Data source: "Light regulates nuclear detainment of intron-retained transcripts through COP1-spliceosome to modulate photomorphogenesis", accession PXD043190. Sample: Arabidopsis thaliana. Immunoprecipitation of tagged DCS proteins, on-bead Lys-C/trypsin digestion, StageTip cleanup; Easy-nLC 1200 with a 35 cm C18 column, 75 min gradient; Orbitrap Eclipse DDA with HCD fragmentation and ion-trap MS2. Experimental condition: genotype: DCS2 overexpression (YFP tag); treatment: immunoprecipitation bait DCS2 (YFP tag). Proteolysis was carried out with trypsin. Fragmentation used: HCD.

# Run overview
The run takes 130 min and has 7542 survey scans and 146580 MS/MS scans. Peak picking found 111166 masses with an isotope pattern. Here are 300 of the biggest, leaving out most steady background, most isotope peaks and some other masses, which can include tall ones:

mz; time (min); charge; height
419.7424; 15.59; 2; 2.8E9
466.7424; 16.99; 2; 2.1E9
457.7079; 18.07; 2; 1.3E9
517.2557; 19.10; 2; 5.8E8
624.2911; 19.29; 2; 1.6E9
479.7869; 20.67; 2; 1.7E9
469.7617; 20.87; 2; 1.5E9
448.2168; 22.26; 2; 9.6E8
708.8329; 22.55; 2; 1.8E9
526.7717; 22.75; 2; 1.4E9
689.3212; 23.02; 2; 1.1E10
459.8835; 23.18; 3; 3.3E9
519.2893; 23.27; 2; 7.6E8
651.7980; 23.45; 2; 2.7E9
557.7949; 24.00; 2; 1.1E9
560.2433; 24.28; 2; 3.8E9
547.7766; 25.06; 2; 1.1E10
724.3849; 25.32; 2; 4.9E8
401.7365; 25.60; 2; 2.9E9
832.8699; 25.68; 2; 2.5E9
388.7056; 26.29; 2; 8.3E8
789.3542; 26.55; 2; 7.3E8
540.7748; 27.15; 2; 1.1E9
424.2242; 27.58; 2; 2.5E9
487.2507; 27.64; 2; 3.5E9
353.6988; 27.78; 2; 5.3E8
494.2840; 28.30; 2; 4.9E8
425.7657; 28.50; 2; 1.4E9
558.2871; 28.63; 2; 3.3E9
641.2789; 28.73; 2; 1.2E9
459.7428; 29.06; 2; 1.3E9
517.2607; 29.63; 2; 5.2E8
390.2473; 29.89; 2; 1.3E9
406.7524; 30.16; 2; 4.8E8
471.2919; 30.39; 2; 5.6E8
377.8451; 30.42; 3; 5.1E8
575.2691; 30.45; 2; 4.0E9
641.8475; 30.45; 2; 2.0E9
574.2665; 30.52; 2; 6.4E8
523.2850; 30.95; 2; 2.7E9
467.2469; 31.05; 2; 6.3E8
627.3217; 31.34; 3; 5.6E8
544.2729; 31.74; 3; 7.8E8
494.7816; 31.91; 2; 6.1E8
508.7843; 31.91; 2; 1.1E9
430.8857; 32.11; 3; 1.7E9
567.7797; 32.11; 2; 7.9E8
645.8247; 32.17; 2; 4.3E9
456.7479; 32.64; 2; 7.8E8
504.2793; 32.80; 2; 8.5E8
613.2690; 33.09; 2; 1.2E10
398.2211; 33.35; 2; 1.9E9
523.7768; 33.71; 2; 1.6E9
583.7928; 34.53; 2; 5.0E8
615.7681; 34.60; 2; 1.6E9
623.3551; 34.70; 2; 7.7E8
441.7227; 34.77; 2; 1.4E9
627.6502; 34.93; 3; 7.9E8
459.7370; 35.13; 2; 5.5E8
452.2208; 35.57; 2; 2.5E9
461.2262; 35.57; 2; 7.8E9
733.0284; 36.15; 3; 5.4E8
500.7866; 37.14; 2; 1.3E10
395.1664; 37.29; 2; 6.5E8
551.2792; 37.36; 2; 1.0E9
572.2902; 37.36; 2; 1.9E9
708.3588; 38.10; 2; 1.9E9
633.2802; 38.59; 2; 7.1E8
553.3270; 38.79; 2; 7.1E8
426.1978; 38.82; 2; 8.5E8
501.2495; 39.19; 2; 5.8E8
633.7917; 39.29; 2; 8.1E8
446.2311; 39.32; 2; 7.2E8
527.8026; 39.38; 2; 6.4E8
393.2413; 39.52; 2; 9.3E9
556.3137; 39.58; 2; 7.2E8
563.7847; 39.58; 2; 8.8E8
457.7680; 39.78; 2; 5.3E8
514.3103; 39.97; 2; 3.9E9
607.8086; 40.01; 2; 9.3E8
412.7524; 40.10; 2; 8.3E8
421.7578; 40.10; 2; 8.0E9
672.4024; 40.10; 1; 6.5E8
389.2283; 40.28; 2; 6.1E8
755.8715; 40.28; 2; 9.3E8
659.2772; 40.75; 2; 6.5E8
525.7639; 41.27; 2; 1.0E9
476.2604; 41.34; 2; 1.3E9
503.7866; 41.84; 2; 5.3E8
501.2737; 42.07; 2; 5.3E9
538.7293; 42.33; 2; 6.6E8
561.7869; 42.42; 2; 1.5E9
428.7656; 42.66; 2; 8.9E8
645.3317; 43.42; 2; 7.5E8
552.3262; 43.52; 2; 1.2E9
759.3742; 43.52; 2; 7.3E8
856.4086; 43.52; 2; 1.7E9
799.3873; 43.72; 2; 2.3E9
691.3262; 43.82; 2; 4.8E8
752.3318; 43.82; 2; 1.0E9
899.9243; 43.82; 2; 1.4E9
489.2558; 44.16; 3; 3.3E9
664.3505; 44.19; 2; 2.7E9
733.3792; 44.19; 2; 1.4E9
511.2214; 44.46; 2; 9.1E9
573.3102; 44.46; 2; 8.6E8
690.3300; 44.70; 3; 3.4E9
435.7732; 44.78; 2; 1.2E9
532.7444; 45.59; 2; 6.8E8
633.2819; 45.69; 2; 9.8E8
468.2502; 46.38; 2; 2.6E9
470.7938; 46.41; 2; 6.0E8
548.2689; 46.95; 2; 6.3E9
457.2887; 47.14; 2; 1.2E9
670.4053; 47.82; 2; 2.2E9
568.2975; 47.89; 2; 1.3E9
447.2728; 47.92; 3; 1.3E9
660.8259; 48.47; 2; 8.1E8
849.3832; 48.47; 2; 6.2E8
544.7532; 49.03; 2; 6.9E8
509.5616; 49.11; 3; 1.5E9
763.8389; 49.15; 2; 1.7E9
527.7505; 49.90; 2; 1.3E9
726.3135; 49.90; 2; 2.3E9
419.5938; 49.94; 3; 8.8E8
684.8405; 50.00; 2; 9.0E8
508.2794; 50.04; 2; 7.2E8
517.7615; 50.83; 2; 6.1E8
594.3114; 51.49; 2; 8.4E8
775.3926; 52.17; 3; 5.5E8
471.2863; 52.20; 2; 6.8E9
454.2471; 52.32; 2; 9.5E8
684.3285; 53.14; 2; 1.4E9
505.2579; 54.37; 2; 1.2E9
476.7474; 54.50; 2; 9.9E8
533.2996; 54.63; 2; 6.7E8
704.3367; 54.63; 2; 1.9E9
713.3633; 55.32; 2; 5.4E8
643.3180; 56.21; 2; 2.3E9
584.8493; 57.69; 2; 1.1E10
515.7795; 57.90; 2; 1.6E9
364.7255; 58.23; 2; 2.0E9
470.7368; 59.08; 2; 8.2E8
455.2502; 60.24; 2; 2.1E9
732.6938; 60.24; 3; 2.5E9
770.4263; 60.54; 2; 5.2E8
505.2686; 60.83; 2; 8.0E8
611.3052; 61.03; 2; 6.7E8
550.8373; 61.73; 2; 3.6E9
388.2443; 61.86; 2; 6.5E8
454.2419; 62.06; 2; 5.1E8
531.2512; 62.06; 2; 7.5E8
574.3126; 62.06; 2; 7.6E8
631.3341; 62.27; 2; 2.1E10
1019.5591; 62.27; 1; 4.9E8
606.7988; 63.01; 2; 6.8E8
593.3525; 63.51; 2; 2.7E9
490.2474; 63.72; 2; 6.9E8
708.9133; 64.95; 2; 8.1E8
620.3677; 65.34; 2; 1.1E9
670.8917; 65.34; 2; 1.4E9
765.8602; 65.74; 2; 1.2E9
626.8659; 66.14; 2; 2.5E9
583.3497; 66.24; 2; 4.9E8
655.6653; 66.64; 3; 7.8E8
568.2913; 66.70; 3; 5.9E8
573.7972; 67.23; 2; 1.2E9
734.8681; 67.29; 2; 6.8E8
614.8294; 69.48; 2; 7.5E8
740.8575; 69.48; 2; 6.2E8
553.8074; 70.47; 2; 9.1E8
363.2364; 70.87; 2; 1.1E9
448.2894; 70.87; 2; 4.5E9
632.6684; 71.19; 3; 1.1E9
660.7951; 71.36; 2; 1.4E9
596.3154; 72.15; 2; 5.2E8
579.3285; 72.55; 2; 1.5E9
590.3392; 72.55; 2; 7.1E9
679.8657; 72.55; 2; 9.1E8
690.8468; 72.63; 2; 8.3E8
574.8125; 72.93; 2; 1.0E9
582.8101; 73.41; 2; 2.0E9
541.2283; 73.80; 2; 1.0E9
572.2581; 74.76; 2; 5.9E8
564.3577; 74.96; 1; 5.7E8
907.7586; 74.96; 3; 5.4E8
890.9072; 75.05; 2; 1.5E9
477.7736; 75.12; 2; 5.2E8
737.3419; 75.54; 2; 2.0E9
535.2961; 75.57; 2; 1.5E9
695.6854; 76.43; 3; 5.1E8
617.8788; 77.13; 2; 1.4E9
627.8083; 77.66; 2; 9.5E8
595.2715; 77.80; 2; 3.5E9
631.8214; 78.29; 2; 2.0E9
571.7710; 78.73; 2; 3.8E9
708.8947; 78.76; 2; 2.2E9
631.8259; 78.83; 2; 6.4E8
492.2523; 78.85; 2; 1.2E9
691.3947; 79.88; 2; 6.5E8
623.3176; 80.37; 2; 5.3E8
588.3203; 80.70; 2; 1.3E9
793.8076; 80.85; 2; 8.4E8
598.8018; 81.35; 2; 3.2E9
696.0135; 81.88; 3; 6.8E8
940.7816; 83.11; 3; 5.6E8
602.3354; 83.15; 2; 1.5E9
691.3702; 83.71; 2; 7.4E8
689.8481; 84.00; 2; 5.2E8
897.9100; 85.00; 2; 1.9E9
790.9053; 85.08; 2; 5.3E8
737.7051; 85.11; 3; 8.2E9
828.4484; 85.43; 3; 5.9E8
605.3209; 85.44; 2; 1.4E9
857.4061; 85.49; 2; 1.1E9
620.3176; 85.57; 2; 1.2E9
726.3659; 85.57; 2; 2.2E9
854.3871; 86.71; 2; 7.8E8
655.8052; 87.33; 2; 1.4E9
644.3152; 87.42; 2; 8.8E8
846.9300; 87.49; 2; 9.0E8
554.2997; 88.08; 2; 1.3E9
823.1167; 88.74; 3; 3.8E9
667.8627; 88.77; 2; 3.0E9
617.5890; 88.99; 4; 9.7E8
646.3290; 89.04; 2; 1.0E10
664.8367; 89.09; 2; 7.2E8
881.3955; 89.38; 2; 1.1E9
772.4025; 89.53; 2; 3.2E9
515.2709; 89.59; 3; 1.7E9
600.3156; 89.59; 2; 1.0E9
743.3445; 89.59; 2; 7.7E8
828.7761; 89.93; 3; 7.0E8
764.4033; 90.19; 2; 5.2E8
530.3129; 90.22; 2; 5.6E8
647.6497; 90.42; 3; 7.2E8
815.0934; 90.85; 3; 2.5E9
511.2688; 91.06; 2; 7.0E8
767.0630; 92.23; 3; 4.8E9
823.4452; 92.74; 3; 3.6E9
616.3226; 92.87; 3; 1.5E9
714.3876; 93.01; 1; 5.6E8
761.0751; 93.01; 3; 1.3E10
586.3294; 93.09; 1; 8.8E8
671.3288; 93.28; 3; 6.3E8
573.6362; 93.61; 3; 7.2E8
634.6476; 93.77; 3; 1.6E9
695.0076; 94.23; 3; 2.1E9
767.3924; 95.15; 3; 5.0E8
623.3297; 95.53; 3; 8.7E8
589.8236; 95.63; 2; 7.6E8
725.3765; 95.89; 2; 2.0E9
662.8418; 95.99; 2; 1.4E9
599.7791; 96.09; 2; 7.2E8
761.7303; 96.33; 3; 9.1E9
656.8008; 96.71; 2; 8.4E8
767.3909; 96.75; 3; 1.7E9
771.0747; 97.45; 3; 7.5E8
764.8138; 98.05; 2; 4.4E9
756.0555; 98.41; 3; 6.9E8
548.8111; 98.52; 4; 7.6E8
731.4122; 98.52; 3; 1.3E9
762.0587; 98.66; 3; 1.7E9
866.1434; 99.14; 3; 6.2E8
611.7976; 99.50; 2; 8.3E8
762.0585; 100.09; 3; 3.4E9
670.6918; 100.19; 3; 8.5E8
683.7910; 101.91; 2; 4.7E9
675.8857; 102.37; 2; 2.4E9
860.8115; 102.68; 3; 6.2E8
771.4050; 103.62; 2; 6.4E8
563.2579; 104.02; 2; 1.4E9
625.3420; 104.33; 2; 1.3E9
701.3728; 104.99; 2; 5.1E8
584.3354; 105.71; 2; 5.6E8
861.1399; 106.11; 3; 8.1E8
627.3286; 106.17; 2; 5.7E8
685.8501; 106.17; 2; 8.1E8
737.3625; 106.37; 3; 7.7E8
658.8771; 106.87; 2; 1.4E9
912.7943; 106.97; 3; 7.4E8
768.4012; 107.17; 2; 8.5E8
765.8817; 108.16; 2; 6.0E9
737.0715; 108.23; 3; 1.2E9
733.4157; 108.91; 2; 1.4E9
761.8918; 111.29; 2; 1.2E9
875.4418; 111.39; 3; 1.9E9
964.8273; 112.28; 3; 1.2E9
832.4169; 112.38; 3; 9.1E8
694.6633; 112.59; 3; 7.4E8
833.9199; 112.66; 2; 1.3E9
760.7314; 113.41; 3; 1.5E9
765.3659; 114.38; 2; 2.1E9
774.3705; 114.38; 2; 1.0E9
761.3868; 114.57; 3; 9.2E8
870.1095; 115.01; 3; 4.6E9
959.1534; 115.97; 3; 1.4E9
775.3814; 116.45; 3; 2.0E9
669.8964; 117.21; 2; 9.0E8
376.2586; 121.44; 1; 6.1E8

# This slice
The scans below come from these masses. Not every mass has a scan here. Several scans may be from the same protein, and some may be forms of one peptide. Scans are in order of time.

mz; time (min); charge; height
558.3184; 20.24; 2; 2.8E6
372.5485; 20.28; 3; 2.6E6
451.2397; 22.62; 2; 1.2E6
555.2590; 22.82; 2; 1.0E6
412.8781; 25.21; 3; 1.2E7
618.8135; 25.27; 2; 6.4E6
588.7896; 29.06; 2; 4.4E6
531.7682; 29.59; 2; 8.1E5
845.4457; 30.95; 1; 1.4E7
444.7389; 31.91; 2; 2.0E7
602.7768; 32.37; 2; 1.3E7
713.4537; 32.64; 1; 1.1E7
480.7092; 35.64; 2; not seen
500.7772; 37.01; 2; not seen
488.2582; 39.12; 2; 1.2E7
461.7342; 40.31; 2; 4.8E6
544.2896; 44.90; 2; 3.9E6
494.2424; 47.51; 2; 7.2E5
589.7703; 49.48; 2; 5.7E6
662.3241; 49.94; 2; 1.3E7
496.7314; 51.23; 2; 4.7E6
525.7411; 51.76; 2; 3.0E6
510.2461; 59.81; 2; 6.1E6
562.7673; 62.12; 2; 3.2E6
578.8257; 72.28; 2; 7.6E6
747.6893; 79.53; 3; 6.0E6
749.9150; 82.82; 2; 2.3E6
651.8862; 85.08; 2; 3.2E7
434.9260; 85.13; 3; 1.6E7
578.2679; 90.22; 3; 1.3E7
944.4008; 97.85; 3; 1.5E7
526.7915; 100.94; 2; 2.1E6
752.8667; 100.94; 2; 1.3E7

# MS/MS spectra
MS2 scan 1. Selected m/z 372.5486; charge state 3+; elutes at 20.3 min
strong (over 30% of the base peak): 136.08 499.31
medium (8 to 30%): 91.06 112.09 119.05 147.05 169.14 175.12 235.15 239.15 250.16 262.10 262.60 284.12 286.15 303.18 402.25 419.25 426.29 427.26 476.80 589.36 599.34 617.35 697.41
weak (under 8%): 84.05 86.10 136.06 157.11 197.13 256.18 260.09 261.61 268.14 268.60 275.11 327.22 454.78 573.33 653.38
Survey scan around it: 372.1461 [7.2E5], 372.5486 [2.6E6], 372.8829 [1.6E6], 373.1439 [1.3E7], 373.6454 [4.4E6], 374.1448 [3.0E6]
Ranking:
#1 YVRPTPVQR: 99%
Protein: DEAD-box ATP-dependent RNA helicase 11 (RH11, Q8LA13)
Identified fragments: immonium Q-NH3 = 84.05 | immonium R-NH3 = 112.09 | immonium Y = 136.08 | y1-H2O = 157.11 | int PV-CO = 169.14 | y1 = 175.12 | int PV = 197.13 | a2 = 235.15 | y4++ = 250.16 | int VR = 256.18 | y2-NH3 = 286.15 | y2 = 303.18 | y3 = 402.25 | b3 = 419.25 | y7++ = 427.26 | y8++ = 476.80 | y4 = 499.31 | a5 = 589.36 | b5-H2O = 599.34 | b5 = 617.35 | y6 = 697.41

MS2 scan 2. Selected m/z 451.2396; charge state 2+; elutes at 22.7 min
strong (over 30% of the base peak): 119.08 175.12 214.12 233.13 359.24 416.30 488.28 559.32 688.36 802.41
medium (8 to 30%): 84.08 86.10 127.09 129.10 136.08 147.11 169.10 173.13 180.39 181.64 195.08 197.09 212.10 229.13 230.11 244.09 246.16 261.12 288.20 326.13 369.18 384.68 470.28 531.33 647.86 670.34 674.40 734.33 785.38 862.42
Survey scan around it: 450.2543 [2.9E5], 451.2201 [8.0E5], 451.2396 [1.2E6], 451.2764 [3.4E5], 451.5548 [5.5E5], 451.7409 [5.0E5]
Ranking:
#1 VNEAELAR: 99%
Protein: Exocyst complex component SEC5A (SEC5A, Q8S3U9) (or a close relative)
Identified fragments: immonium L/I = 86.10 | y1 = 175.12 | b2-NH3 = 197.09 | b2 = 214.12 | y2-NH3 = 229.13 | int NE = 244.09 | y2 = 246.16 | b3-NH3 = 326.13 | y3 = 359.24 | y4-H2O = 470.28 | y4 = 488.28 | y5 = 559.32 | y6 = 688.36 | y7-NH3 = 785.38 | y7 = 802.41

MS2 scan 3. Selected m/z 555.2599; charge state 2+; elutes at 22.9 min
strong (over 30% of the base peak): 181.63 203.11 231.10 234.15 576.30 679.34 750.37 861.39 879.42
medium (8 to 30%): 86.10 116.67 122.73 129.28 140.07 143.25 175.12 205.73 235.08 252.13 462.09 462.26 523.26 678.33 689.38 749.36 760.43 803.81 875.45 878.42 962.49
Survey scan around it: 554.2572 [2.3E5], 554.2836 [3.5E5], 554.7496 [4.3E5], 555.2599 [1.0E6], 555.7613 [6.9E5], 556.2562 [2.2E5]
Ranking:
#1 M(+15.99)SDAINEVSK: 99%
Protein: Exocyst complex component SEC5A (SEC5A, Q8S3U9)
Identified fragments: immonium L/I = 86.10 | y2 = 234.15 | b2 = 235.08 | y4 = 462.26 | y5 = 576.30 | y6 = 689.38 | y7 = 760.43 | y8 = 875.45 | y9 = 962.49

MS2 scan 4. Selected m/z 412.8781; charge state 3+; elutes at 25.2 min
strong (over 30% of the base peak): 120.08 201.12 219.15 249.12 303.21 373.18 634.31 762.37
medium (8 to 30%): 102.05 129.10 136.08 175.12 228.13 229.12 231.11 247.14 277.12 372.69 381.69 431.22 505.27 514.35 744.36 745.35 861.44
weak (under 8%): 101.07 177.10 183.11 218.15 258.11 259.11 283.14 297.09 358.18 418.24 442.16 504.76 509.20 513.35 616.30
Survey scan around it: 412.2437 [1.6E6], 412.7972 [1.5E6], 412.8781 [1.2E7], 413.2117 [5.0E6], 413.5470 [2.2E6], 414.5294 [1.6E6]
Ranking:
#1 VEFVQESDKR: 99%
Protein: DEAD-box ATP-dependent RNA helicase 11 (RH11, Q8LA13)
Identified fragments: immonium Q = 101.07 | immonium E = 102.05 | immonium F = 120.08 | y1 = 175.12 | a2 = 201.12 | int FV-CO = 219.15 | int VQ = 228.13 | b2 = 229.12 | int FV = 247.14 | int EF-CO = 249.12 | int QE = 258.11 | int EF-H2O = 259.11 | int EF = 277.12 | y2 = 303.21 | b3-H2O = 358.18 | y6-H2O++ = 372.69 | y6-NH3++ = 373.18 | y6++ = 381.69 | y3 = 418.24 | y7++ = 431.22 | y8++ = 504.76 | y4 = 505.27 | y5-H2O = 616.30 | y5 = 634.31 | y6-H2O = 744.36 | y6-NH3 = 745.35 | y6 = 762.37 | y7 = 861.44

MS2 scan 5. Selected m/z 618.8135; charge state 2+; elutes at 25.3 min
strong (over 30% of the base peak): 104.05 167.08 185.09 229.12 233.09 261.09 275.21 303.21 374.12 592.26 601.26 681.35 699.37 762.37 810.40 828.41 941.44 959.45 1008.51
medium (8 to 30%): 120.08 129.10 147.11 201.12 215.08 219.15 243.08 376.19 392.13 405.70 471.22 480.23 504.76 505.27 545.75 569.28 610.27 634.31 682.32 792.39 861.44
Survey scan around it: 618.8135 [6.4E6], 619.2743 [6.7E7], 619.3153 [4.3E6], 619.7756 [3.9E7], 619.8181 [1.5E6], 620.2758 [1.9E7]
Same neutral mass as scan 4, at another charge and at about the same time. Shared peaks include scan 4's b2, y2, y4, y5, y6, y7 and y8++.
Ranking:
#1 VEFVQESDKR: 99%
Protein: DEAD-box ATP-dependent RNA helicase 11 (RH11, Q8LA13)
Identified fragments: immonium F = 120.08 | a2 = 201.12 | b2 = 229.12 | y2 = 303.21 | b3 = 376.19 | y8++ = 504.76 | y4 = 505.27 | y9++ = 569.28 | y5 = 634.31 | y6 = 762.37 | y7 = 861.44 | y8 = 1008.51

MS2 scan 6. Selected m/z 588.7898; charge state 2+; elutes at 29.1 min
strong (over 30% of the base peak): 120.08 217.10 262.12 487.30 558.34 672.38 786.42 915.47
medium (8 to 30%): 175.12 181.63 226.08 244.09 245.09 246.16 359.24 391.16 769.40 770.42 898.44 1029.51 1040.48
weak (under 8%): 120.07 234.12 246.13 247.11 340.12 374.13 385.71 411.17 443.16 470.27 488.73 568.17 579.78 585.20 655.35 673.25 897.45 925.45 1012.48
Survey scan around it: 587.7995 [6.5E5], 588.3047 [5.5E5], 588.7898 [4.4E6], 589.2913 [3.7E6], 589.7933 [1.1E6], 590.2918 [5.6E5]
Ranking:
#1 FNENNAQLAR: 99%
Protein: DEAD-box ATP-dependent RNA helicase 11 (RH11, Q8LA13)
Identified fragments: immonium F = 120.08 | y1 = 175.12 | int NE-H2O = 226.08 | a2 = 234.12 | int NE = 244.09 | b2-NH3 = 245.09 | y2 = 246.16 | b2 = 262.12 | y3 = 359.24 | b3-NH3 = 374.13 | b3 = 391.16 | y4-NH3 = 470.27 | y4 = 487.30 | y5 = 558.34 | precursor-H2O++ = 579.78 | y6-NH3 = 655.35 | y6 = 672.38 | y7-NH3 = 769.40 | y7 = 786.42 | y8-H2O = 897.45 | y8-NH3 = 898.44 | y8 = 915.47 | y9-NH3 = 1012.48 | y9 = 1029.51

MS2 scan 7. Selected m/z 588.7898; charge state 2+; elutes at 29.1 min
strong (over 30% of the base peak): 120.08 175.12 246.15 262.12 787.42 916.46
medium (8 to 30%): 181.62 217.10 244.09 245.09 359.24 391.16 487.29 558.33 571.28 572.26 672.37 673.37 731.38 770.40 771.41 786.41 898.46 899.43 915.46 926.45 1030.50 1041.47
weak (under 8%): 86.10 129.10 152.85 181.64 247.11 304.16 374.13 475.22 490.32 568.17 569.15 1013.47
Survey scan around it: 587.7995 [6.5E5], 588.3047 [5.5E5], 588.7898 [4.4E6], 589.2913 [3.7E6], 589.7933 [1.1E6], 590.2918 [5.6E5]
Same precursor as scan 6 and at about the same time. The peaks in common include scan 6's y1, y2, y3, y4, y5, y6, y7 and y8.
Ranking:
#1 FNENNAQLAR: 99%
Protein: DEAD-box ATP-dependent RNA helicase 11 (RH11, Q8LA13)
Identified fragments: immonium L/I = 86.10 | immonium F = 120.08 | y1 = 175.12 | int NE = 244.09 | b2-NH3 = 245.09 | y2 = 246.15 | b2 = 262.12 | y3 = 359.24 | b3-NH3 = 374.13 | b3 = 391.16 | y4 = 487.29 | y5 = 558.33 | y6 = 672.37 | y7 = 786.41 | y8 = 915.46

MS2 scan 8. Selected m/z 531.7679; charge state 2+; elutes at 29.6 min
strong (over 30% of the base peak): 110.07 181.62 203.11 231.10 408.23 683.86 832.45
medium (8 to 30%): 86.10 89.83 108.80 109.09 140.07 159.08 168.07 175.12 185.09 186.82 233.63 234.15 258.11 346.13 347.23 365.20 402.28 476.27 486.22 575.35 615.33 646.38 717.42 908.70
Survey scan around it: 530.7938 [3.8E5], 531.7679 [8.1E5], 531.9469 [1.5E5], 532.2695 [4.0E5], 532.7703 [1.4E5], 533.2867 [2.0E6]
Ranking:
#1 TEDAAVELSK: 99%
Protein: Sucrose synthase 1 (SUS1, P49040)
Identified fragments: immonium L/I = 86.10 | a2 = 203.11 | b2 = 231.10 | y2 = 234.15 | int DAA = 258.11 | b3 = 346.13 | y3 = 347.23 | y4 = 476.27 | y5 = 575.35 | y6 = 646.38 | y7 = 717.42 | y8 = 832.45

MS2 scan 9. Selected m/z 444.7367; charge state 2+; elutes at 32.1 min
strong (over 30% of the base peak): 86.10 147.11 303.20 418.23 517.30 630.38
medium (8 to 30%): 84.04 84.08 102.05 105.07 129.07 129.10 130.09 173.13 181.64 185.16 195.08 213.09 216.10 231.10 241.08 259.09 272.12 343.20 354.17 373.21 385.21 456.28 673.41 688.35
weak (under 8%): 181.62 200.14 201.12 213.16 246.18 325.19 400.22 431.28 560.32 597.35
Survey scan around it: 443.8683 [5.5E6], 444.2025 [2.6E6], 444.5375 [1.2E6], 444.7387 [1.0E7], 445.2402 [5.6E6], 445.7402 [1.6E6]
Ranking:
#1 EELVDGVK: 99%
Protein: Sucrose synthase 1 (SUS1, P49040)
Identified fragments: immonium E-H2O = 84.04 | immonium K-NH3 = 84.08 | immonium L/I = 86.10 | a1 = 102.05 | y1-H2O = 129.10 | y1-NH3 = 130.09 | y1 = 147.11 | int LV-CO = 185.16 | int LV = 213.16 | a2 = 231.10 | b2-H2O = 241.08 | y2 = 246.18 | b2 = 259.09 | int VDG = 272.12 | y3 = 303.20 | b3-H2O = 354.17 | int LVDG = 385.21 | y4-H2O = 400.22 | y4 = 418.23 | y5 = 517.30 | y6 = 630.38

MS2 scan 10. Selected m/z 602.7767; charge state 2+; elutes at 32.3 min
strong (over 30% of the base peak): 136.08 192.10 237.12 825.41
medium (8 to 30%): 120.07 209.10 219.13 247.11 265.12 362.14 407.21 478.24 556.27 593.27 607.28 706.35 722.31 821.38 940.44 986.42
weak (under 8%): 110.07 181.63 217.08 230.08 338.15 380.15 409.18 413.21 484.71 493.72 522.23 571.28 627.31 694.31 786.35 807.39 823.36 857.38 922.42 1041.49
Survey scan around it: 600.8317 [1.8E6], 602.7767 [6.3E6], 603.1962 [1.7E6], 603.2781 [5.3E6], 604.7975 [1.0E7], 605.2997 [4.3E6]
Ranking:
#1 YTDPTAHAEVT: 99%
Protein: Guanosine deaminase (GSDA, Q94BU8)
Identified fragments: immonium H = 110.07 | y1 = 120.07 | immonium Y = 136.08 | int AH = 209.10 | int TD = 217.08 | y2 = 219.13 | a2 = 237.12 | b2-H2O = 247.11 | b2 = 265.12 | int HAE = 338.15 | b3-H2O = 362.14 | b3 = 380.15 | int PTAH = 407.21 | int AHAE = 409.18 | y8++ = 413.21 | int PTAHA = 478.24 | b9-H2O++ = 484.71 | b9++ = 493.72 | y5 = 556.27 | int PTAHAE = 607.28 | y6 = 627.31 | b7 = 786.35 | y8 = 825.41 | b8 = 857.38 | y9-H2O = 922.42 | y9 = 940.44 | b9 = 986.42 | y10 = 1041.49

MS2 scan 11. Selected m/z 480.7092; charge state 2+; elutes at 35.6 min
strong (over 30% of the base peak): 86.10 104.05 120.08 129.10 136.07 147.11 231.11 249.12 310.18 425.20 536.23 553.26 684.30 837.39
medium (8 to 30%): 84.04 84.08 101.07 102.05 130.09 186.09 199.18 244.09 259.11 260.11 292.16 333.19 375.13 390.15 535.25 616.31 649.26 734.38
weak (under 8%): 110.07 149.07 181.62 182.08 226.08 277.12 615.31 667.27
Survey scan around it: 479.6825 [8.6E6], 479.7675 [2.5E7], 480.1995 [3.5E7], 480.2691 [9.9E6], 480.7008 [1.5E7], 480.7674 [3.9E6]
Ranking:
#1 EFMQDYK: 99%
Protein: 7-hydroxymethyl chlorophyll a reductase, chloroplastic (HCAR, Q8GS60)
Identified fragments: immonium E-H2O = 84.04 | immonium K-NH3 = 84.08 | immonium Q = 101.07 | a1 = 102.05 | immonium M = 104.05 | immonium F = 120.08 | y1-H2O = 129.10 | y1-NH3 = 130.09 | immonium Y = 136.07 | y1 = 147.11 | int QD = 244.09 | a2 = 249.12 | b2-H2O = 259.11 | int MQ = 260.11 | b2 = 277.12 | y2-H2O = 292.16 | y2 = 310.18 | int MQD = 375.13 | b3-H2O = 390.15 | y3 = 425.20 | y4-H2O = 535.25 | y4-NH3 = 536.23 | y4 = 553.26 | y5-NH3 = 667.27 | y5 = 684.30

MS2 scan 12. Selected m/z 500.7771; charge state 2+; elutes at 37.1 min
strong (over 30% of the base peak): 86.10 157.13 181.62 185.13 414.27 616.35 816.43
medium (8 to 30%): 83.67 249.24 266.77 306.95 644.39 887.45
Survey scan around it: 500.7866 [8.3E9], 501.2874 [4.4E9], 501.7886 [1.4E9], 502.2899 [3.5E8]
Ranking:
#1 IAAEMAPVAK: 90%
Protein: Probable starch synthase 4, chloroplastic/amyloplastic (SS4, Q0WVX5)
Identified fragments: immonium L/I = 86.10 | a2 = 157.13 | b2 = 185.13 | y4 = 414.27 | y6 = 616.35 | y8 = 816.43

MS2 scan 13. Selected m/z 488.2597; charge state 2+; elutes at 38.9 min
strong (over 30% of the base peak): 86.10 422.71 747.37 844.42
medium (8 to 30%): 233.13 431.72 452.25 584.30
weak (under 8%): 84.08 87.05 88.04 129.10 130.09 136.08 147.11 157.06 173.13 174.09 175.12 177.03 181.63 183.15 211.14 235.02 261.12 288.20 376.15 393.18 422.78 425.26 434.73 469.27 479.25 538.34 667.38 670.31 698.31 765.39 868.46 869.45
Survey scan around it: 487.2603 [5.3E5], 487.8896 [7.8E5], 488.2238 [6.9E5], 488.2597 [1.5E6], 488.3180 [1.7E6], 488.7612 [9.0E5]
Ranking: no reliable match

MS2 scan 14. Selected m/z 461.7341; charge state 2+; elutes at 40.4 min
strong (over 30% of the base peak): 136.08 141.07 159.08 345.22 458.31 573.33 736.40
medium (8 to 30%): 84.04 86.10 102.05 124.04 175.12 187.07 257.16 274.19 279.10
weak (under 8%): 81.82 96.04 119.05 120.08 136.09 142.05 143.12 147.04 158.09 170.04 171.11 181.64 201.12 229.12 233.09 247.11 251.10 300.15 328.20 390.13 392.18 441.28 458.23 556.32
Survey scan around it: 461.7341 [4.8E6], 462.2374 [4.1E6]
Ranking:
#1 GEYDLAVR: 99%
Protein: Exocyst complex component SEC5A (SEC5A, Q8S3U9) (or a close relative)
Identified fragments: immonium E-H2O = 84.04 | immonium L/I = 86.10 | immonium E = 102.05 | immonium Y = 136.08 | int AV-CO = 143.12 | y1-NH3 = 158.09 | a2 = 159.08 | int AV = 171.11 | y1 = 175.12 | b2 = 187.07 | int DL-CO = 201.12 | int DL = 229.12 | int YD-CO = 251.10 | y2-NH3 = 257.16 | y2 = 274.19 | int YD = 279.10 | int DLA = 300.15 | y3-NH3 = 328.20 | y3 = 345.22 | int YDL = 392.18 | y4-NH3 = 441.28 | y4 = 458.31 | y5 = 573.33 | y6 = 736.40

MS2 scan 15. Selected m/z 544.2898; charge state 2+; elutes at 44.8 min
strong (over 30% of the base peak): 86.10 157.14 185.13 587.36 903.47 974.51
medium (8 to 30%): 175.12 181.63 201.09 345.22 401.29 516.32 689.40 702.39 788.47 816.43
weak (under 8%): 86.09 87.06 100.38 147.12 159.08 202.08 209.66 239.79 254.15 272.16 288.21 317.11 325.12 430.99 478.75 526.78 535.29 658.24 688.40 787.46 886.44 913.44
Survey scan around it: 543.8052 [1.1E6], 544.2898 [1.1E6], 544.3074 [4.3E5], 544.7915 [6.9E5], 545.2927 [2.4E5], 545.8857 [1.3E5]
Ranking:
#1 IASNDADLLR: 99%
Protein: Probable starch synthase 4, chloroplastic/amyloplastic (SS4, Q0WVX5)
Identified fragments: immonium L/I = 86.10 | immonium N = 87.06 | a2 = 157.14 | int AS = 159.08 | y1 = 175.12 | b2 = 185.13 | int SN = 202.08 | b3-H2O = 254.15 | b3 = 272.16 | y2 = 288.21 | y3 = 401.29 | y9-H2O++ = 478.75 | y4 = 516.32 | precursor-H2O++ = 535.29 | y5 = 587.36 | y6 = 702.39 | y7 = 816.43 | y8-NH3 = 886.44 | y8 = 903.47 | y9 = 974.51

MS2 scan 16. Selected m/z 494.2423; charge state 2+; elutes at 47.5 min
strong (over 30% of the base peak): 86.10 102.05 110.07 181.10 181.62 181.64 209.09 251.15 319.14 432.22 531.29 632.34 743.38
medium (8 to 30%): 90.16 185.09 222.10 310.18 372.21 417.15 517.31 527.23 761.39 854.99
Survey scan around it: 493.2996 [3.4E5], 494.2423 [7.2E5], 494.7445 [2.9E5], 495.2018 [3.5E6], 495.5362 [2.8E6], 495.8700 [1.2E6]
Ranking:
#1 EPETVLHY: 99%
Protein: 7-hydroxymethyl chlorophyll a reductase, chloroplastic (HCAR, Q8GS60)
Identified fragments: immonium L/I = 86.10 | a1 = 102.05 | immonium H = 110.07 | b2-H2O = 209.09 | int LH = 251.15 | y2 = 319.14 | y3 = 432.22 | y4 = 531.29 | y5 = 632.34 | y6-H2O = 743.38 | y6 = 761.39

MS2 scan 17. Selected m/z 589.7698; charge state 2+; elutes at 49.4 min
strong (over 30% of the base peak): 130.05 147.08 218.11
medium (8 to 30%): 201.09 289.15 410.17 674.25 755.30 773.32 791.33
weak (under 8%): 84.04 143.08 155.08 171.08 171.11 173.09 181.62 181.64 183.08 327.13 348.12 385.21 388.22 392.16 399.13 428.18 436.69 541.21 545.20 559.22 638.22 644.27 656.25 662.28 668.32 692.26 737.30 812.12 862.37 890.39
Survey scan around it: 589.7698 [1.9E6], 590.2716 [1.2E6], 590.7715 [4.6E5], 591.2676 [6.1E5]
Ranking:
#1 EAGSTMDVVAAQ: 99%
Protein: Triosephosphate isomerase, cytosolic (CTIMC, P48491)
Identified fragments: immonium E-H2O = 84.04 | y1-NH3 = 130.05 | int AA = 143.08 | y1 = 147.08 | int VA = 171.11 | a2 = 173.09 | b2-H2O = 183.08 | b2 = 201.09 | y2 = 218.11 | y3 = 289.15 | b4-H2O = 327.13 | int TMD = 348.12 | int DVVA = 385.21 | y4 = 388.22 | b5-H2O = 428.18 | b6-H2O = 559.22 | b7-H2O = 674.25 | b7 = 692.26 | b8-H2O = 773.32 | b8 = 791.33 | b9 = 890.39

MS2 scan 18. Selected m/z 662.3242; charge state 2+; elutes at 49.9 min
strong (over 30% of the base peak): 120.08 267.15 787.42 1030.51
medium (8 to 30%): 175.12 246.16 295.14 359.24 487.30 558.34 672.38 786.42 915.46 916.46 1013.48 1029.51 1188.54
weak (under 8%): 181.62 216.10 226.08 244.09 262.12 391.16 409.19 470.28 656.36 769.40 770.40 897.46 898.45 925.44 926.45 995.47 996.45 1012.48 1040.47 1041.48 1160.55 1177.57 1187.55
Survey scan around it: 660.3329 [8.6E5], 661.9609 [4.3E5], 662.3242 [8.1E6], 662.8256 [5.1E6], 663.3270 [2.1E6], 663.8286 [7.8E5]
Compared with scan 6, the neutral mass is about 147.07 Da heavier. Shared peaks include scan 6's y2, y3, y4, y5, y6, y7, y8 and y9. Moved by the same mass: scan 6's b2 to 409.19 (b3 here).
Ranking:
#1 FFNENNAQLAR: 99%
Protein: DEAD-box ATP-dependent RNA helicase 11 (RH11, Q8LA13)
Identified fragments: immonium F = 120.08 | y1 = 175.12 | int NE-CO = 216.10 | int NE-H2O = 226.08 | int NE = 244.09 | y2 = 246.16 | int FN = 262.12 | a2 = 267.15 | b2 = 295.14 | y3 = 359.24 | int FNE = 391.16 | b3 = 409.19 | y4-NH3 = 470.28 | y4 = 487.30 | y5 = 558.34 | y6 = 672.38 | y7-NH3 = 769.40 | y7 = 786.42 | y8-H2O = 897.46 | y8 = 915.46 | y9-NH3 = 1012.48 | y9 = 1029.51

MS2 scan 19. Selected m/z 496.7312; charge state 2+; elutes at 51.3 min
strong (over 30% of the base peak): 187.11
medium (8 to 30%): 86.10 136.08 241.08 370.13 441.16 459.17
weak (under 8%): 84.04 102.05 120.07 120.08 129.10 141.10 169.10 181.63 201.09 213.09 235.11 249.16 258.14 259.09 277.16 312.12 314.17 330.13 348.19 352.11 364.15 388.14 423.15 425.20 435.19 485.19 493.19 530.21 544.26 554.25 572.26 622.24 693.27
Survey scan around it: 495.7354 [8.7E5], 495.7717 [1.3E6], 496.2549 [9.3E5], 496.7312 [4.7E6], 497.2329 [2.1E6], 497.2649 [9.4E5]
Ranking:
#1 EEEAIYAPA: 99%
Protein: Small ribosomal subunit protein uS3y (RPS3B, Q9M339)
Identified fragments: immonium E-H2O = 84.04 | immonium L/I = 86.10 | a1 = 102.05 | immonium Y = 136.08 | y2-H2O = 169.10 | y2 = 187.11 | int EA = 201.09 | int YA = 235.11 | b2-H2O = 241.08 | int IY-CO = 249.16 | y3 = 258.14 | b2 = 259.09 | int IY = 277.16 | int EEA-H2O = 312.12 | int EAI = 314.17 | int EEA = 330.13 | int AIY = 348.19 | b3-H2O = 370.13 | b3 = 388.14 | b4-H2O = 441.16 | b4 = 459.17 | a5 = 544.26 | b5-H2O = 554.25 | b5 = 572.26

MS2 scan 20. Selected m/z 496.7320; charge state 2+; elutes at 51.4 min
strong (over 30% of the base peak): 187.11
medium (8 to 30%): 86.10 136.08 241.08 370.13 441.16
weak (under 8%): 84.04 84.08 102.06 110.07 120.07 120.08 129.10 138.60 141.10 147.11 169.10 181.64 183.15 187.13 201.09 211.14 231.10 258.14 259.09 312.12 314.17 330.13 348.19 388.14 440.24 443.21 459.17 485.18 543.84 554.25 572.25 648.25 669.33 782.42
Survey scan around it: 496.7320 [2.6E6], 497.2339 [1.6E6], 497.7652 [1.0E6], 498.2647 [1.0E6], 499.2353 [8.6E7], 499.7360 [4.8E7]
The same precursor as scan 19 and at about the same time. Shared peaks include scan 19's b2, b3, b4, b5, y2 and y3.
Ranking:
#1 EEEAIYAPA: 99%
Protein: Small ribosomal subunit protein uS3y (RPS3B, Q9M339)
Identified fragments: immonium E-H2O = 84.04 | immonium L/I = 86.10 | a1 = 102.06 | immonium Y = 136.08 | y2-H2O = 169.10 | y2 = 187.11 | int EA = 201.09 | a2 = 231.10 | b2-H2O = 241.08 | y3 = 258.14 | b2 = 259.09 | int EEA-H2O = 312.12 | int EAI = 314.17 | int EEA = 330.13 | int AIY = 348.19 | b3-H2O = 370.13 | b3 = 388.14 | b4-H2O = 441.16 | int EEAI = 443.21 | b4 = 459.17 | b5-H2O = 554.25 | b5 = 572.25

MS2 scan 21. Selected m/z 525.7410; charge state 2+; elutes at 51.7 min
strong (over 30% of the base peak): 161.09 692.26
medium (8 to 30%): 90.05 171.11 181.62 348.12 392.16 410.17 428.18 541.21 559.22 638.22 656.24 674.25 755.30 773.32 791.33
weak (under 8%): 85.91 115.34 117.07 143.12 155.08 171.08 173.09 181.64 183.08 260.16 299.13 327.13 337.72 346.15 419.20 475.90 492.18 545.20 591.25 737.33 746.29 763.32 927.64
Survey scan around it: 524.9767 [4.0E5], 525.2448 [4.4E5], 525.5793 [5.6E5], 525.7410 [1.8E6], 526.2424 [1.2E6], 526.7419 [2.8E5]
Compared with scan 17, this peptide measures about 128.06 Da lighter. Shared peaks include that scan's b7 and b8. Moved by the same mass: that scan's y2 to 90.05 (y1 here), y3 to 161.09 (y2 here), y4 to 260.16 (y3 here).
Ranking:
#1 EAGSTMDVVAA: 90%
Protein: Triosephosphate isomerase, cytosolic (CTIMC, P48491)
Identified fragments: y1 = 90.05 | int VA-CO = 143.12 | y2 = 161.09 | int VA = 171.11 | a2 = 173.09 | b2-H2O = 183.08 | y3 = 260.16 | b4-H2O = 327.13 | int TMD = 348.12 | b5-H2O = 428.18 | b6-H2O = 559.22 | b7-H2O = 674.25 | b7 = 692.26 | b8-H2O = 773.32 | b8 = 791.33

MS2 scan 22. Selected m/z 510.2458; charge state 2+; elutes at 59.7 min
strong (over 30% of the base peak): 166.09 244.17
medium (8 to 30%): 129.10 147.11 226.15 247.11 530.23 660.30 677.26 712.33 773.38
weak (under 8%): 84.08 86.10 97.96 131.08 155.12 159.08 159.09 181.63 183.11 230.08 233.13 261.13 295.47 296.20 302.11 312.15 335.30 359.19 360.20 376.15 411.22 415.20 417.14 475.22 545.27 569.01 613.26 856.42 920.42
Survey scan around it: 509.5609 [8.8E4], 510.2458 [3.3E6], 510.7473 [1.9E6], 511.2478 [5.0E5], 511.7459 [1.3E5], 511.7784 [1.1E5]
Ranking:
#1 VM(+15.99)LDWDPK: 99%
Protein: Small ribosomal subunit protein uS3y (RPS3B, Q9M339)
Identified fragments: immonium K-NH3 = 84.08 | immonium L/I = 86.10 | y1-H2O = 129.10 | y1 = 147.11 | immonium W = 159.09 | b2-CH4SO = 183.11 | y2-H2O = 226.15 | int M(+15.99)L-CO = 233.13 | y2 = 244.17 | b2 = 247.11 | int M(+15.99)L = 261.13 | b3-CH4SO = 296.20 | int DW = 302.11 | y3 = 359.19 | b3 = 360.20 | int M(+15.99)LD = 376.15 | b4-CH4SO = 411.22 | int LDW = 415.20 | int DWD = 417.14 | b4 = 475.22 | int LDWD = 530.23 | y4 = 545.27 | y5 = 660.30 | b6-CH4SO = 712.33 | y6 = 773.38 | y7 = 920.42

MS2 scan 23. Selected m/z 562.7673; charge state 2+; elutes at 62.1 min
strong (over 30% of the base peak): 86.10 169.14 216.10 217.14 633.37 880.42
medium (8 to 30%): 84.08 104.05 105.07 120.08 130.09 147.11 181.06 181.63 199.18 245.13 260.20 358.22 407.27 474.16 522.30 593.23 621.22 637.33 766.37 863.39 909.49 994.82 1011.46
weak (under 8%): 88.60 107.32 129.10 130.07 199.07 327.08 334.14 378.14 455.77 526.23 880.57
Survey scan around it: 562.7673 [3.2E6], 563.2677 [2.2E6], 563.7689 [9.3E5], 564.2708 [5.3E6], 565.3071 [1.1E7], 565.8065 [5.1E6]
Ranking:
#1 LMNEDDFIK: 99%
Protein: Ubiquinone biosynthesis monooxygenase COQ6, mitochondrial (COQ6, A0A5S9XFA2)
Identified fragments: immonium K-NH3 = 84.08 | immonium L/I = 86.10 | immonium M = 104.05 | immonium F = 120.08 | y1-H2O = 129.10 | y1-NH3 = 130.09 | y1 = 147.11 | a2 = 217.14 | b2 = 245.13 | y2 = 260.20 | int DDF = 378.14 | y3 = 407.27 | y4 = 522.30 | y5 = 637.33 | y6 = 766.37 | y7-NH3 = 863.39 | y7 = 880.42 | y8 = 1011.46

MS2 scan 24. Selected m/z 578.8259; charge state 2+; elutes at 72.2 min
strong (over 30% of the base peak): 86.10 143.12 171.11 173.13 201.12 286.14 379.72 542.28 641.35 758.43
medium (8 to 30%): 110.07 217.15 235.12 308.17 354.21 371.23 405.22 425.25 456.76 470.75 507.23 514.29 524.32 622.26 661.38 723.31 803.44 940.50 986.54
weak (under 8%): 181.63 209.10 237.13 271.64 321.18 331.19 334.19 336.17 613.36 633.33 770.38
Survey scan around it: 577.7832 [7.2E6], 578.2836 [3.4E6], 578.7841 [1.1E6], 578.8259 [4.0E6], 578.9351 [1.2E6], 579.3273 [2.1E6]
Ranking:
#1 GLDIPHVAHVV: 99%
Protein: DEAD-box ATP-dependent RNA helicase 11 (RH11, Q8LA13) (or a close relative)
Identified fragments: immonium L/I = 86.10 | immonium H = 110.07 | a2 = 143.12 | b2 = 171.11 | int AH = 209.10 | y2 = 217.15 | int PH = 235.12 | int HV = 237.13 | b3 = 286.14 | int HVA = 308.17 | y6++ = 331.19 | int PHV = 334.19 | y3 = 354.21 | y7++ = 379.72 | int PHVA = 405.22 | y4 = 425.25 | b9++ = 470.75 | y5 = 524.32 | int PHVAH = 542.28 | b6 = 633.33 | int PHVAHV = 641.35 | y6 = 661.38 | y7 = 758.43 | b8 = 803.44 | b9 = 940.50 | y9 = 986.54

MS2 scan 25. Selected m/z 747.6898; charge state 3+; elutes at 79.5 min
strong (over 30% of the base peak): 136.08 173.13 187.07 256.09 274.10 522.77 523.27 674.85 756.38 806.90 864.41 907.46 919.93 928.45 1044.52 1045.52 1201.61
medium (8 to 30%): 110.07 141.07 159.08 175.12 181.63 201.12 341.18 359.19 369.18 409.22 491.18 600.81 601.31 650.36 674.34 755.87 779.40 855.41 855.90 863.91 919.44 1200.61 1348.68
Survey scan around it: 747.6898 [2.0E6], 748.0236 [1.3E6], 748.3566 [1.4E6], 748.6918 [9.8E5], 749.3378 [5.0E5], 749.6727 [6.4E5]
Ranking:
#1 ADSLQDTYFGVHQEQLYAR: 99%
Protein: 7-hydroxymethyl chlorophyll a reductase, chloroplastic (HCAR, Q8GS60)
Identified fragments: immonium H = 110.07 | immonium Y = 136.08 | a2 = 159.08 | int SL-CO = 173.13 | y1 = 175.12 | b2 = 187.07 | int SL = 201.12 | b3-H2O = 256.09 | b3 = 274.10 | b4-H2O = 369.18 | y3 = 409.22 | y8++ = 522.77 | y10++ = 600.81 | y10++ M+1 = 601.31 | y5 = 650.36 | y11++ = 674.34 | y12++ = 755.87 | y6 = 779.40 | y14-NH3++ = 855.41 | y14-NH3++ M+1 = 855.90 | y14++ = 863.91 | y7 = 907.46 | y8 = 1044.52 | y8 M+1 = 1045.52 | y10 = 1200.61

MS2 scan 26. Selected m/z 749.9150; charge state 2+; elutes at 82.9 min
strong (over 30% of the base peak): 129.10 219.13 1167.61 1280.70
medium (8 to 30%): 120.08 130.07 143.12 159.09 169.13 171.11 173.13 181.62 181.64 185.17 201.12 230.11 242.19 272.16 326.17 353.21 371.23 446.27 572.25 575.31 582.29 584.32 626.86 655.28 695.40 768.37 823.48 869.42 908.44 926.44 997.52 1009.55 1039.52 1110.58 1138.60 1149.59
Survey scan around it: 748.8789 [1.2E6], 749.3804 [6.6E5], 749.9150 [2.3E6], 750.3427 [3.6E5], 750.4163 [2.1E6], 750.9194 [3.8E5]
Ranking:
#1 LKPVEGAQWTGIVT: 98%
Protein: 7-hydroxymethyl chlorophyll a reductase, chloroplastic (HCAR, Q8GS60)
Identified fragments: int GI-CO = 143.12 | immonium W = 159.09 | int GI = 171.11 | y2-H2O = 201.12 | y2 = 219.13 | b2 = 242.19 | int TGI = 272.16 | int PVE = 326.17 | y4-H2O = 371.23 | b11-H2O++ = 575.31 | int PVEGAQ = 582.29 | b11++ = 584.32 | b7 = 695.40 | b8 = 823.48 | b9 = 1009.55 | b10 = 1110.58 | b11-H2O = 1149.59 | b11 = 1167.61 | b12 = 1280.70

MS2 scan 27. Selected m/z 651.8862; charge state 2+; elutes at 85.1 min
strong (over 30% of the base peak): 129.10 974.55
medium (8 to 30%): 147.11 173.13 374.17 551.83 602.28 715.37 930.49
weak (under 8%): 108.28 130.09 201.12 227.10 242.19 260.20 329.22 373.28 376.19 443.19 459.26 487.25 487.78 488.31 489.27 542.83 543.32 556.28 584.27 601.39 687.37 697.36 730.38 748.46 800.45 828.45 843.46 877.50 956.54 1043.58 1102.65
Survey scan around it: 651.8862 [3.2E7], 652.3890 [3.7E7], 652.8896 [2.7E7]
Ranking:
#1 SLKPEFIDIIK: 99%
Protein: Triosephosphate isomerase, cytosolic (CTIMC, P48491)
Identified fragments: y1-H2O = 129.10 | y1-NH3 = 130.09 | y1 = 147.11 | a2 = 173.13 | b2 = 201.12 | int PE = 227.10 | y2-H2O = 242.19 | y2 = 260.20 | b3 = 329.22 | y3 = 373.28 | int PEF = 374.17 | int FID = 376.19 | int PEFI = 487.25 | y8++ = 487.78 | y4 = 488.31 | int FIDI = 489.27 | y9-H2O++ = 542.83 | y9-NH3++ = 543.32 | y9++ = 551.83 | y5 = 601.39 | int PEFID = 602.28 | int PEFIDI = 715.37 | y6 = 748.46 | y7 = 877.50 | b8 = 930.49 | y8-H2O = 956.54 | y8 = 974.55 | b9 = 1043.58 | y9 = 1102.65

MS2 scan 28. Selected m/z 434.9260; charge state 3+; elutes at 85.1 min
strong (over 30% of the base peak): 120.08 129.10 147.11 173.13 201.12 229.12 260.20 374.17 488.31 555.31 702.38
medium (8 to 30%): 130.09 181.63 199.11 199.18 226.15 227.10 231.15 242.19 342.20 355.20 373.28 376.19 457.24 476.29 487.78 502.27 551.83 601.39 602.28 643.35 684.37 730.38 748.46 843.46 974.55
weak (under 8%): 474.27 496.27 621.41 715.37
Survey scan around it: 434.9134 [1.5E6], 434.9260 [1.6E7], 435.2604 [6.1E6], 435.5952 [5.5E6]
Same neutral mass as scan 27, in a different charge state and at about the same time. The peaks in common include that scan's y2, y3, y4, y5, y6, y8, y8++ and y9++.
Ranking:
#1 SLKPEFIDIIK: 99%
Protein: Triosephosphate isomerase, cytosolic (CTIMC, P48491)
Identified fragments: immonium F = 120.08 | y1-H2O = 129.10 | y1-NH3 = 130.09 | y1 = 147.11 | a2 = 173.13 | int PE-CO = 199.11 | b2 = 201.12 | int KP = 226.15 | int PE = 227.10 | int ID = 229.12 | y2-H2O = 242.19 | y2 = 260.20 | int IDI = 342.20 | int KPE = 355.20 | y3 = 373.28 | int PEF = 374.17 | int FID = 376.19 | y8++ = 487.78 | y4 = 488.31 | int KPEF = 502.27 | y9++ = 551.83 | b5 = 555.31 | y5 = 601.39 | int PEFID = 602.28 | b6-H2O = 684.37 | b6 = 702.38 | int PEFIDI = 715.37 | y6 = 748.46 | y8 = 974.55

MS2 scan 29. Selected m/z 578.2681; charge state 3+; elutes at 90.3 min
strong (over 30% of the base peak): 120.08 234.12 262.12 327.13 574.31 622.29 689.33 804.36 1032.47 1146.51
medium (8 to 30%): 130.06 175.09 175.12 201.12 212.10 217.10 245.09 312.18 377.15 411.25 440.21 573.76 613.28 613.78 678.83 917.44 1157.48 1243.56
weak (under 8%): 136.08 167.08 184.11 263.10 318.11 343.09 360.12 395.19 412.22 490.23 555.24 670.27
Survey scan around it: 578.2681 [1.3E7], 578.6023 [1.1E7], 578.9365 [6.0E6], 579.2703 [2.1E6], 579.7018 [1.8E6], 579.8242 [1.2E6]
Ranking:
#1 NFDLPNDIDDYVHR: 99%
Protein: DEAD-box ATP-dependent RNA helicase 11 (RH11, Q8LA13) (or a close relative)
Identified fragments: immonium F = 120.08 | immonium Y = 136.08 | y1 = 175.12 | int PN-CO = 184.11 | int PN = 212.10 | a2 = 234.12 | b2-NH3 = 245.09 | b2 = 262.12 | int FD = 263.10 | y2 = 312.18 | int PND = 327.13 | b3-NH3 = 360.12 | b3 = 377.15 | y3 = 411.25 | int DLPN = 440.21 | b4 = 490.23 | int PNDID = 555.24 | y9++ = 573.76 | y4 = 574.31 | y10-H2O++ = 613.28 | y10-NH3++ = 613.78 | y10++ = 622.29 | int PNDIDD = 670.27 | y11++ = 678.83 | y5 = 689.33 | y6 = 804.36 | y7 = 917.44 | y8 = 1032.47 | y9 = 1146.51 | y10 = 1243.56

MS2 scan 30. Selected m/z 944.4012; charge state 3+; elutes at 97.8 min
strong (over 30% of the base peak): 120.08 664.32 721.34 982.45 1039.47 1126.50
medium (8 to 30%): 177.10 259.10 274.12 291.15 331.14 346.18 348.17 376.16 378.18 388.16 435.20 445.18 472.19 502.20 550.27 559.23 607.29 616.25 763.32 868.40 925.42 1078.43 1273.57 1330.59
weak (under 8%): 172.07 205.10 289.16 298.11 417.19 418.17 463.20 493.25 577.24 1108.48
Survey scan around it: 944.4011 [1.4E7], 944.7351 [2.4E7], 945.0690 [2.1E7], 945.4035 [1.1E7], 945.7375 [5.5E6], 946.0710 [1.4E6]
Ranking: unidentified

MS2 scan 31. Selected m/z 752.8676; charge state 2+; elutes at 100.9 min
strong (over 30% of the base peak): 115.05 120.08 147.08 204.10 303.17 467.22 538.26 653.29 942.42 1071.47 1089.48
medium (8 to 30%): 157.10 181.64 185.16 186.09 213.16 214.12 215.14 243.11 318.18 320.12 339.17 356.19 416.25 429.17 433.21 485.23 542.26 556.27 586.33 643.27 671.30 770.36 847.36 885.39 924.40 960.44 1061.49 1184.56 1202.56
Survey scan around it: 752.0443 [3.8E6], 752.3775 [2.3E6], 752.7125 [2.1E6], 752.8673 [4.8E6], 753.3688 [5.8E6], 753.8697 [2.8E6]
Ranking:
#1 ELGGQADVDGFLVGGA: 99%
Protein: Triosephosphate isomerase, cytosolic (CTIMC, P48491)
Identified fragments: int GG = 115.05 | immonium F = 120.08 | y2 = 147.08 | int VG = 157.10 | int LV-CO = 185.16 | y3-H2O = 186.09 | y3 = 204.10 | int LV = 213.16 | int VGG = 214.12 | a2 = 215.14 | int GGQ = 243.11 | y4 = 303.17 | int GFL = 318.18 | int DGF = 320.12 | b4-H2O = 339.17 | int LGGQ = 356.19 | y5 = 416.25 | int DGFL = 433.21 | b5-H2O = 467.22 | b5 = 485.23 | b6-H2O = 538.26 | b6 = 556.27 | b7-H2O = 653.29 | b7 = 671.30 | b8 = 770.36 | b9 = 885.39 | b10-H2O = 924.40 | b10 = 942.42 | a11 = 1061.49 | b11-H2O = 1071.47 | b11 = 1089.48 | b12-H2O = 1184.56 | b12 = 1202.56

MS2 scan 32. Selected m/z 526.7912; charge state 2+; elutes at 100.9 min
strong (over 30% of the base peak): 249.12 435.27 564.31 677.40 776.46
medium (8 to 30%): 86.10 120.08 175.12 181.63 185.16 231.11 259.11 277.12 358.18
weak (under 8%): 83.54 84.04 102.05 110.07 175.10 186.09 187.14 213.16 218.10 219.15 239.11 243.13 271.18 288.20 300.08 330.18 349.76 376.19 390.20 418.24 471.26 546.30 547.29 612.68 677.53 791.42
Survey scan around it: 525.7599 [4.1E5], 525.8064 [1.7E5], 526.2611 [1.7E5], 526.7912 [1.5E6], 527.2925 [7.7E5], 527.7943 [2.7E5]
Ranking:
#1 EFLVEIFR: 80%
#2 EFLVEFIR: 15%
Protein: Probable serine/threonine-protein kinase PBL24 (PBL24, Q1PE89), if the peptide is right
Identified fragments (top candidate): immonium E-H2O = 84.04 | immonium L/I = 86.10 | a1 = 102.05 | immonium F = 120.08 | y1 = 175.12 | int LV-CO = 185.16 | int LV = 213.16 | int EI = 243.13 | a2 = 249.12 | b2-H2O = 259.11 | b2 = 277.12 | b3 = 390.20 | y3-NH3 = 418.24 | y3 = 435.27 | b4-H2O = 471.26 | y4-H2O = 546.30 | y4-NH3 = 547.29 | y4 = 564.31 | y6 = 776.46

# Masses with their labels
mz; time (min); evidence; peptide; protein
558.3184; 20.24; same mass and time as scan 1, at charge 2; YVRPTPVQR; RH11
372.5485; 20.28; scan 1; YVRPTPVQR; RH11
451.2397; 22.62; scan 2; VNEAELAR; SEC5A (or a close relative)
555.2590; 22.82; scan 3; M(+15.99)SDAINEVSK; SEC5A
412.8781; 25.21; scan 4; VEFVQESDKR; RH11
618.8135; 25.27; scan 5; VEFVQESDKR; RH11
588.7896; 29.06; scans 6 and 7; FNENNAQLAR; RH11
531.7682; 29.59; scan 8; TEDAAVELSK; SUS1
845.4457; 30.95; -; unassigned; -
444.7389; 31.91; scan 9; EELVDGVK; SUS1
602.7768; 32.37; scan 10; YTDPTAHAEVT; GSDA
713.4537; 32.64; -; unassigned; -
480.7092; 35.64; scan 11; EFMQDYK; HCAR
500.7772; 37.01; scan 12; IAAEMAPVAK; SS4
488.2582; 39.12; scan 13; unassigned; -
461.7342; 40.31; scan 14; GEYDLAVR; SEC5A (or a close relative)
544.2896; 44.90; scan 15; IASNDADLLR; SS4
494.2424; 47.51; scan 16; EPETVLHY; HCAR
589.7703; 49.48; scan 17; EAGSTMDVVAAQ; CTIMC
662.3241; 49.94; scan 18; FFNENNAQLAR; RH11
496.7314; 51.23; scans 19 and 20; EEEAIYAPA; RPS3B
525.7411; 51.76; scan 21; EAGSTMDVVAA; CTIMC
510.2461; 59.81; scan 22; VM(+15.99)LDWDPK; RPS3B
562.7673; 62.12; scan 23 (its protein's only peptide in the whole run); LMNEDDFIK; COQ6 (rests on one peptide)
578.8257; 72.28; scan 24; GLDIPHVAHVV; RH11 (or a close relative)
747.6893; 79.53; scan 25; ADSLQDTYFGVHQEQLYAR; HCAR
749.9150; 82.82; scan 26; LKPVEGAQWTGIVT; HCAR
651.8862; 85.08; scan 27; SLKPEFIDIIK; CTIMC
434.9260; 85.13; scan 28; SLKPEFIDIIK; CTIMC
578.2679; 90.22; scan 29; NFDLPNDIDDYVHR; RH11 (or a close relative)
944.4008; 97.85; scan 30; unassigned; -
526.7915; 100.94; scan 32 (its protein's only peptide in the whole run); EFLVEIFR (uncertain); PBL24, if the peptide is right (rests on one peptide)
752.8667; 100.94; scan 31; ELGGQADVDGFLVGGA; CTIMC

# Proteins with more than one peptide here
- Scans 1, 4, 5, 6, 7, 18, 24 and 29: 6 peptides of DEAD-box ATP-dependent RNA helicase 11 (RH11, Q8LA13). These scans cover residues 171-179, 382-391, 471-495 and 511-521 of its 612 residues. 2 of the peptides could also come from a close relative.
- Scans 2, 3 and 14: 3 peptides of Exocyst complex component SEC5A (SEC5A, Q8S3U9). These scans cover residues 138-145, 363-370 and 612-621 of its 1090 residues. 2 of the peptides could also come from a close relative.
- Scans 8 and 9: 2 peptides of Sucrose synthase 1 (SUS1, P49040). These scans cover residues 122-129 and 393-402 of its 808 residues.
- Scans 11, 16, 25 and 26: 4 peptides of 7-hydroxymethyl chlorophyll a reductase, chloroplastic (HCAR, Q8GS60). These scans cover residues 104-122, 124-137 and 254-268 of its 462 residues.
- Scans 12 and 15: 2 peptides of Probable starch synthase 4, chloroplastic/amyloplastic (SS4, Q0WVX5). These scans cover residues 492-501 and 547-556 of its 1040 residues.
- Scans 17, 21, 27, 28 and 31: 4 peptides of Triosephosphate isomerase, cytosolic (CTIMC, P48491). These scans cover residues 136-147 and 220-246 of its 254 residues.
- Scans 19, 20 and 22: 2 peptides of Small ribosomal subunit protein uS3y (RPS3B, Q9M339). These scans cover residues 188-195 and 215-223 of its 249 residues.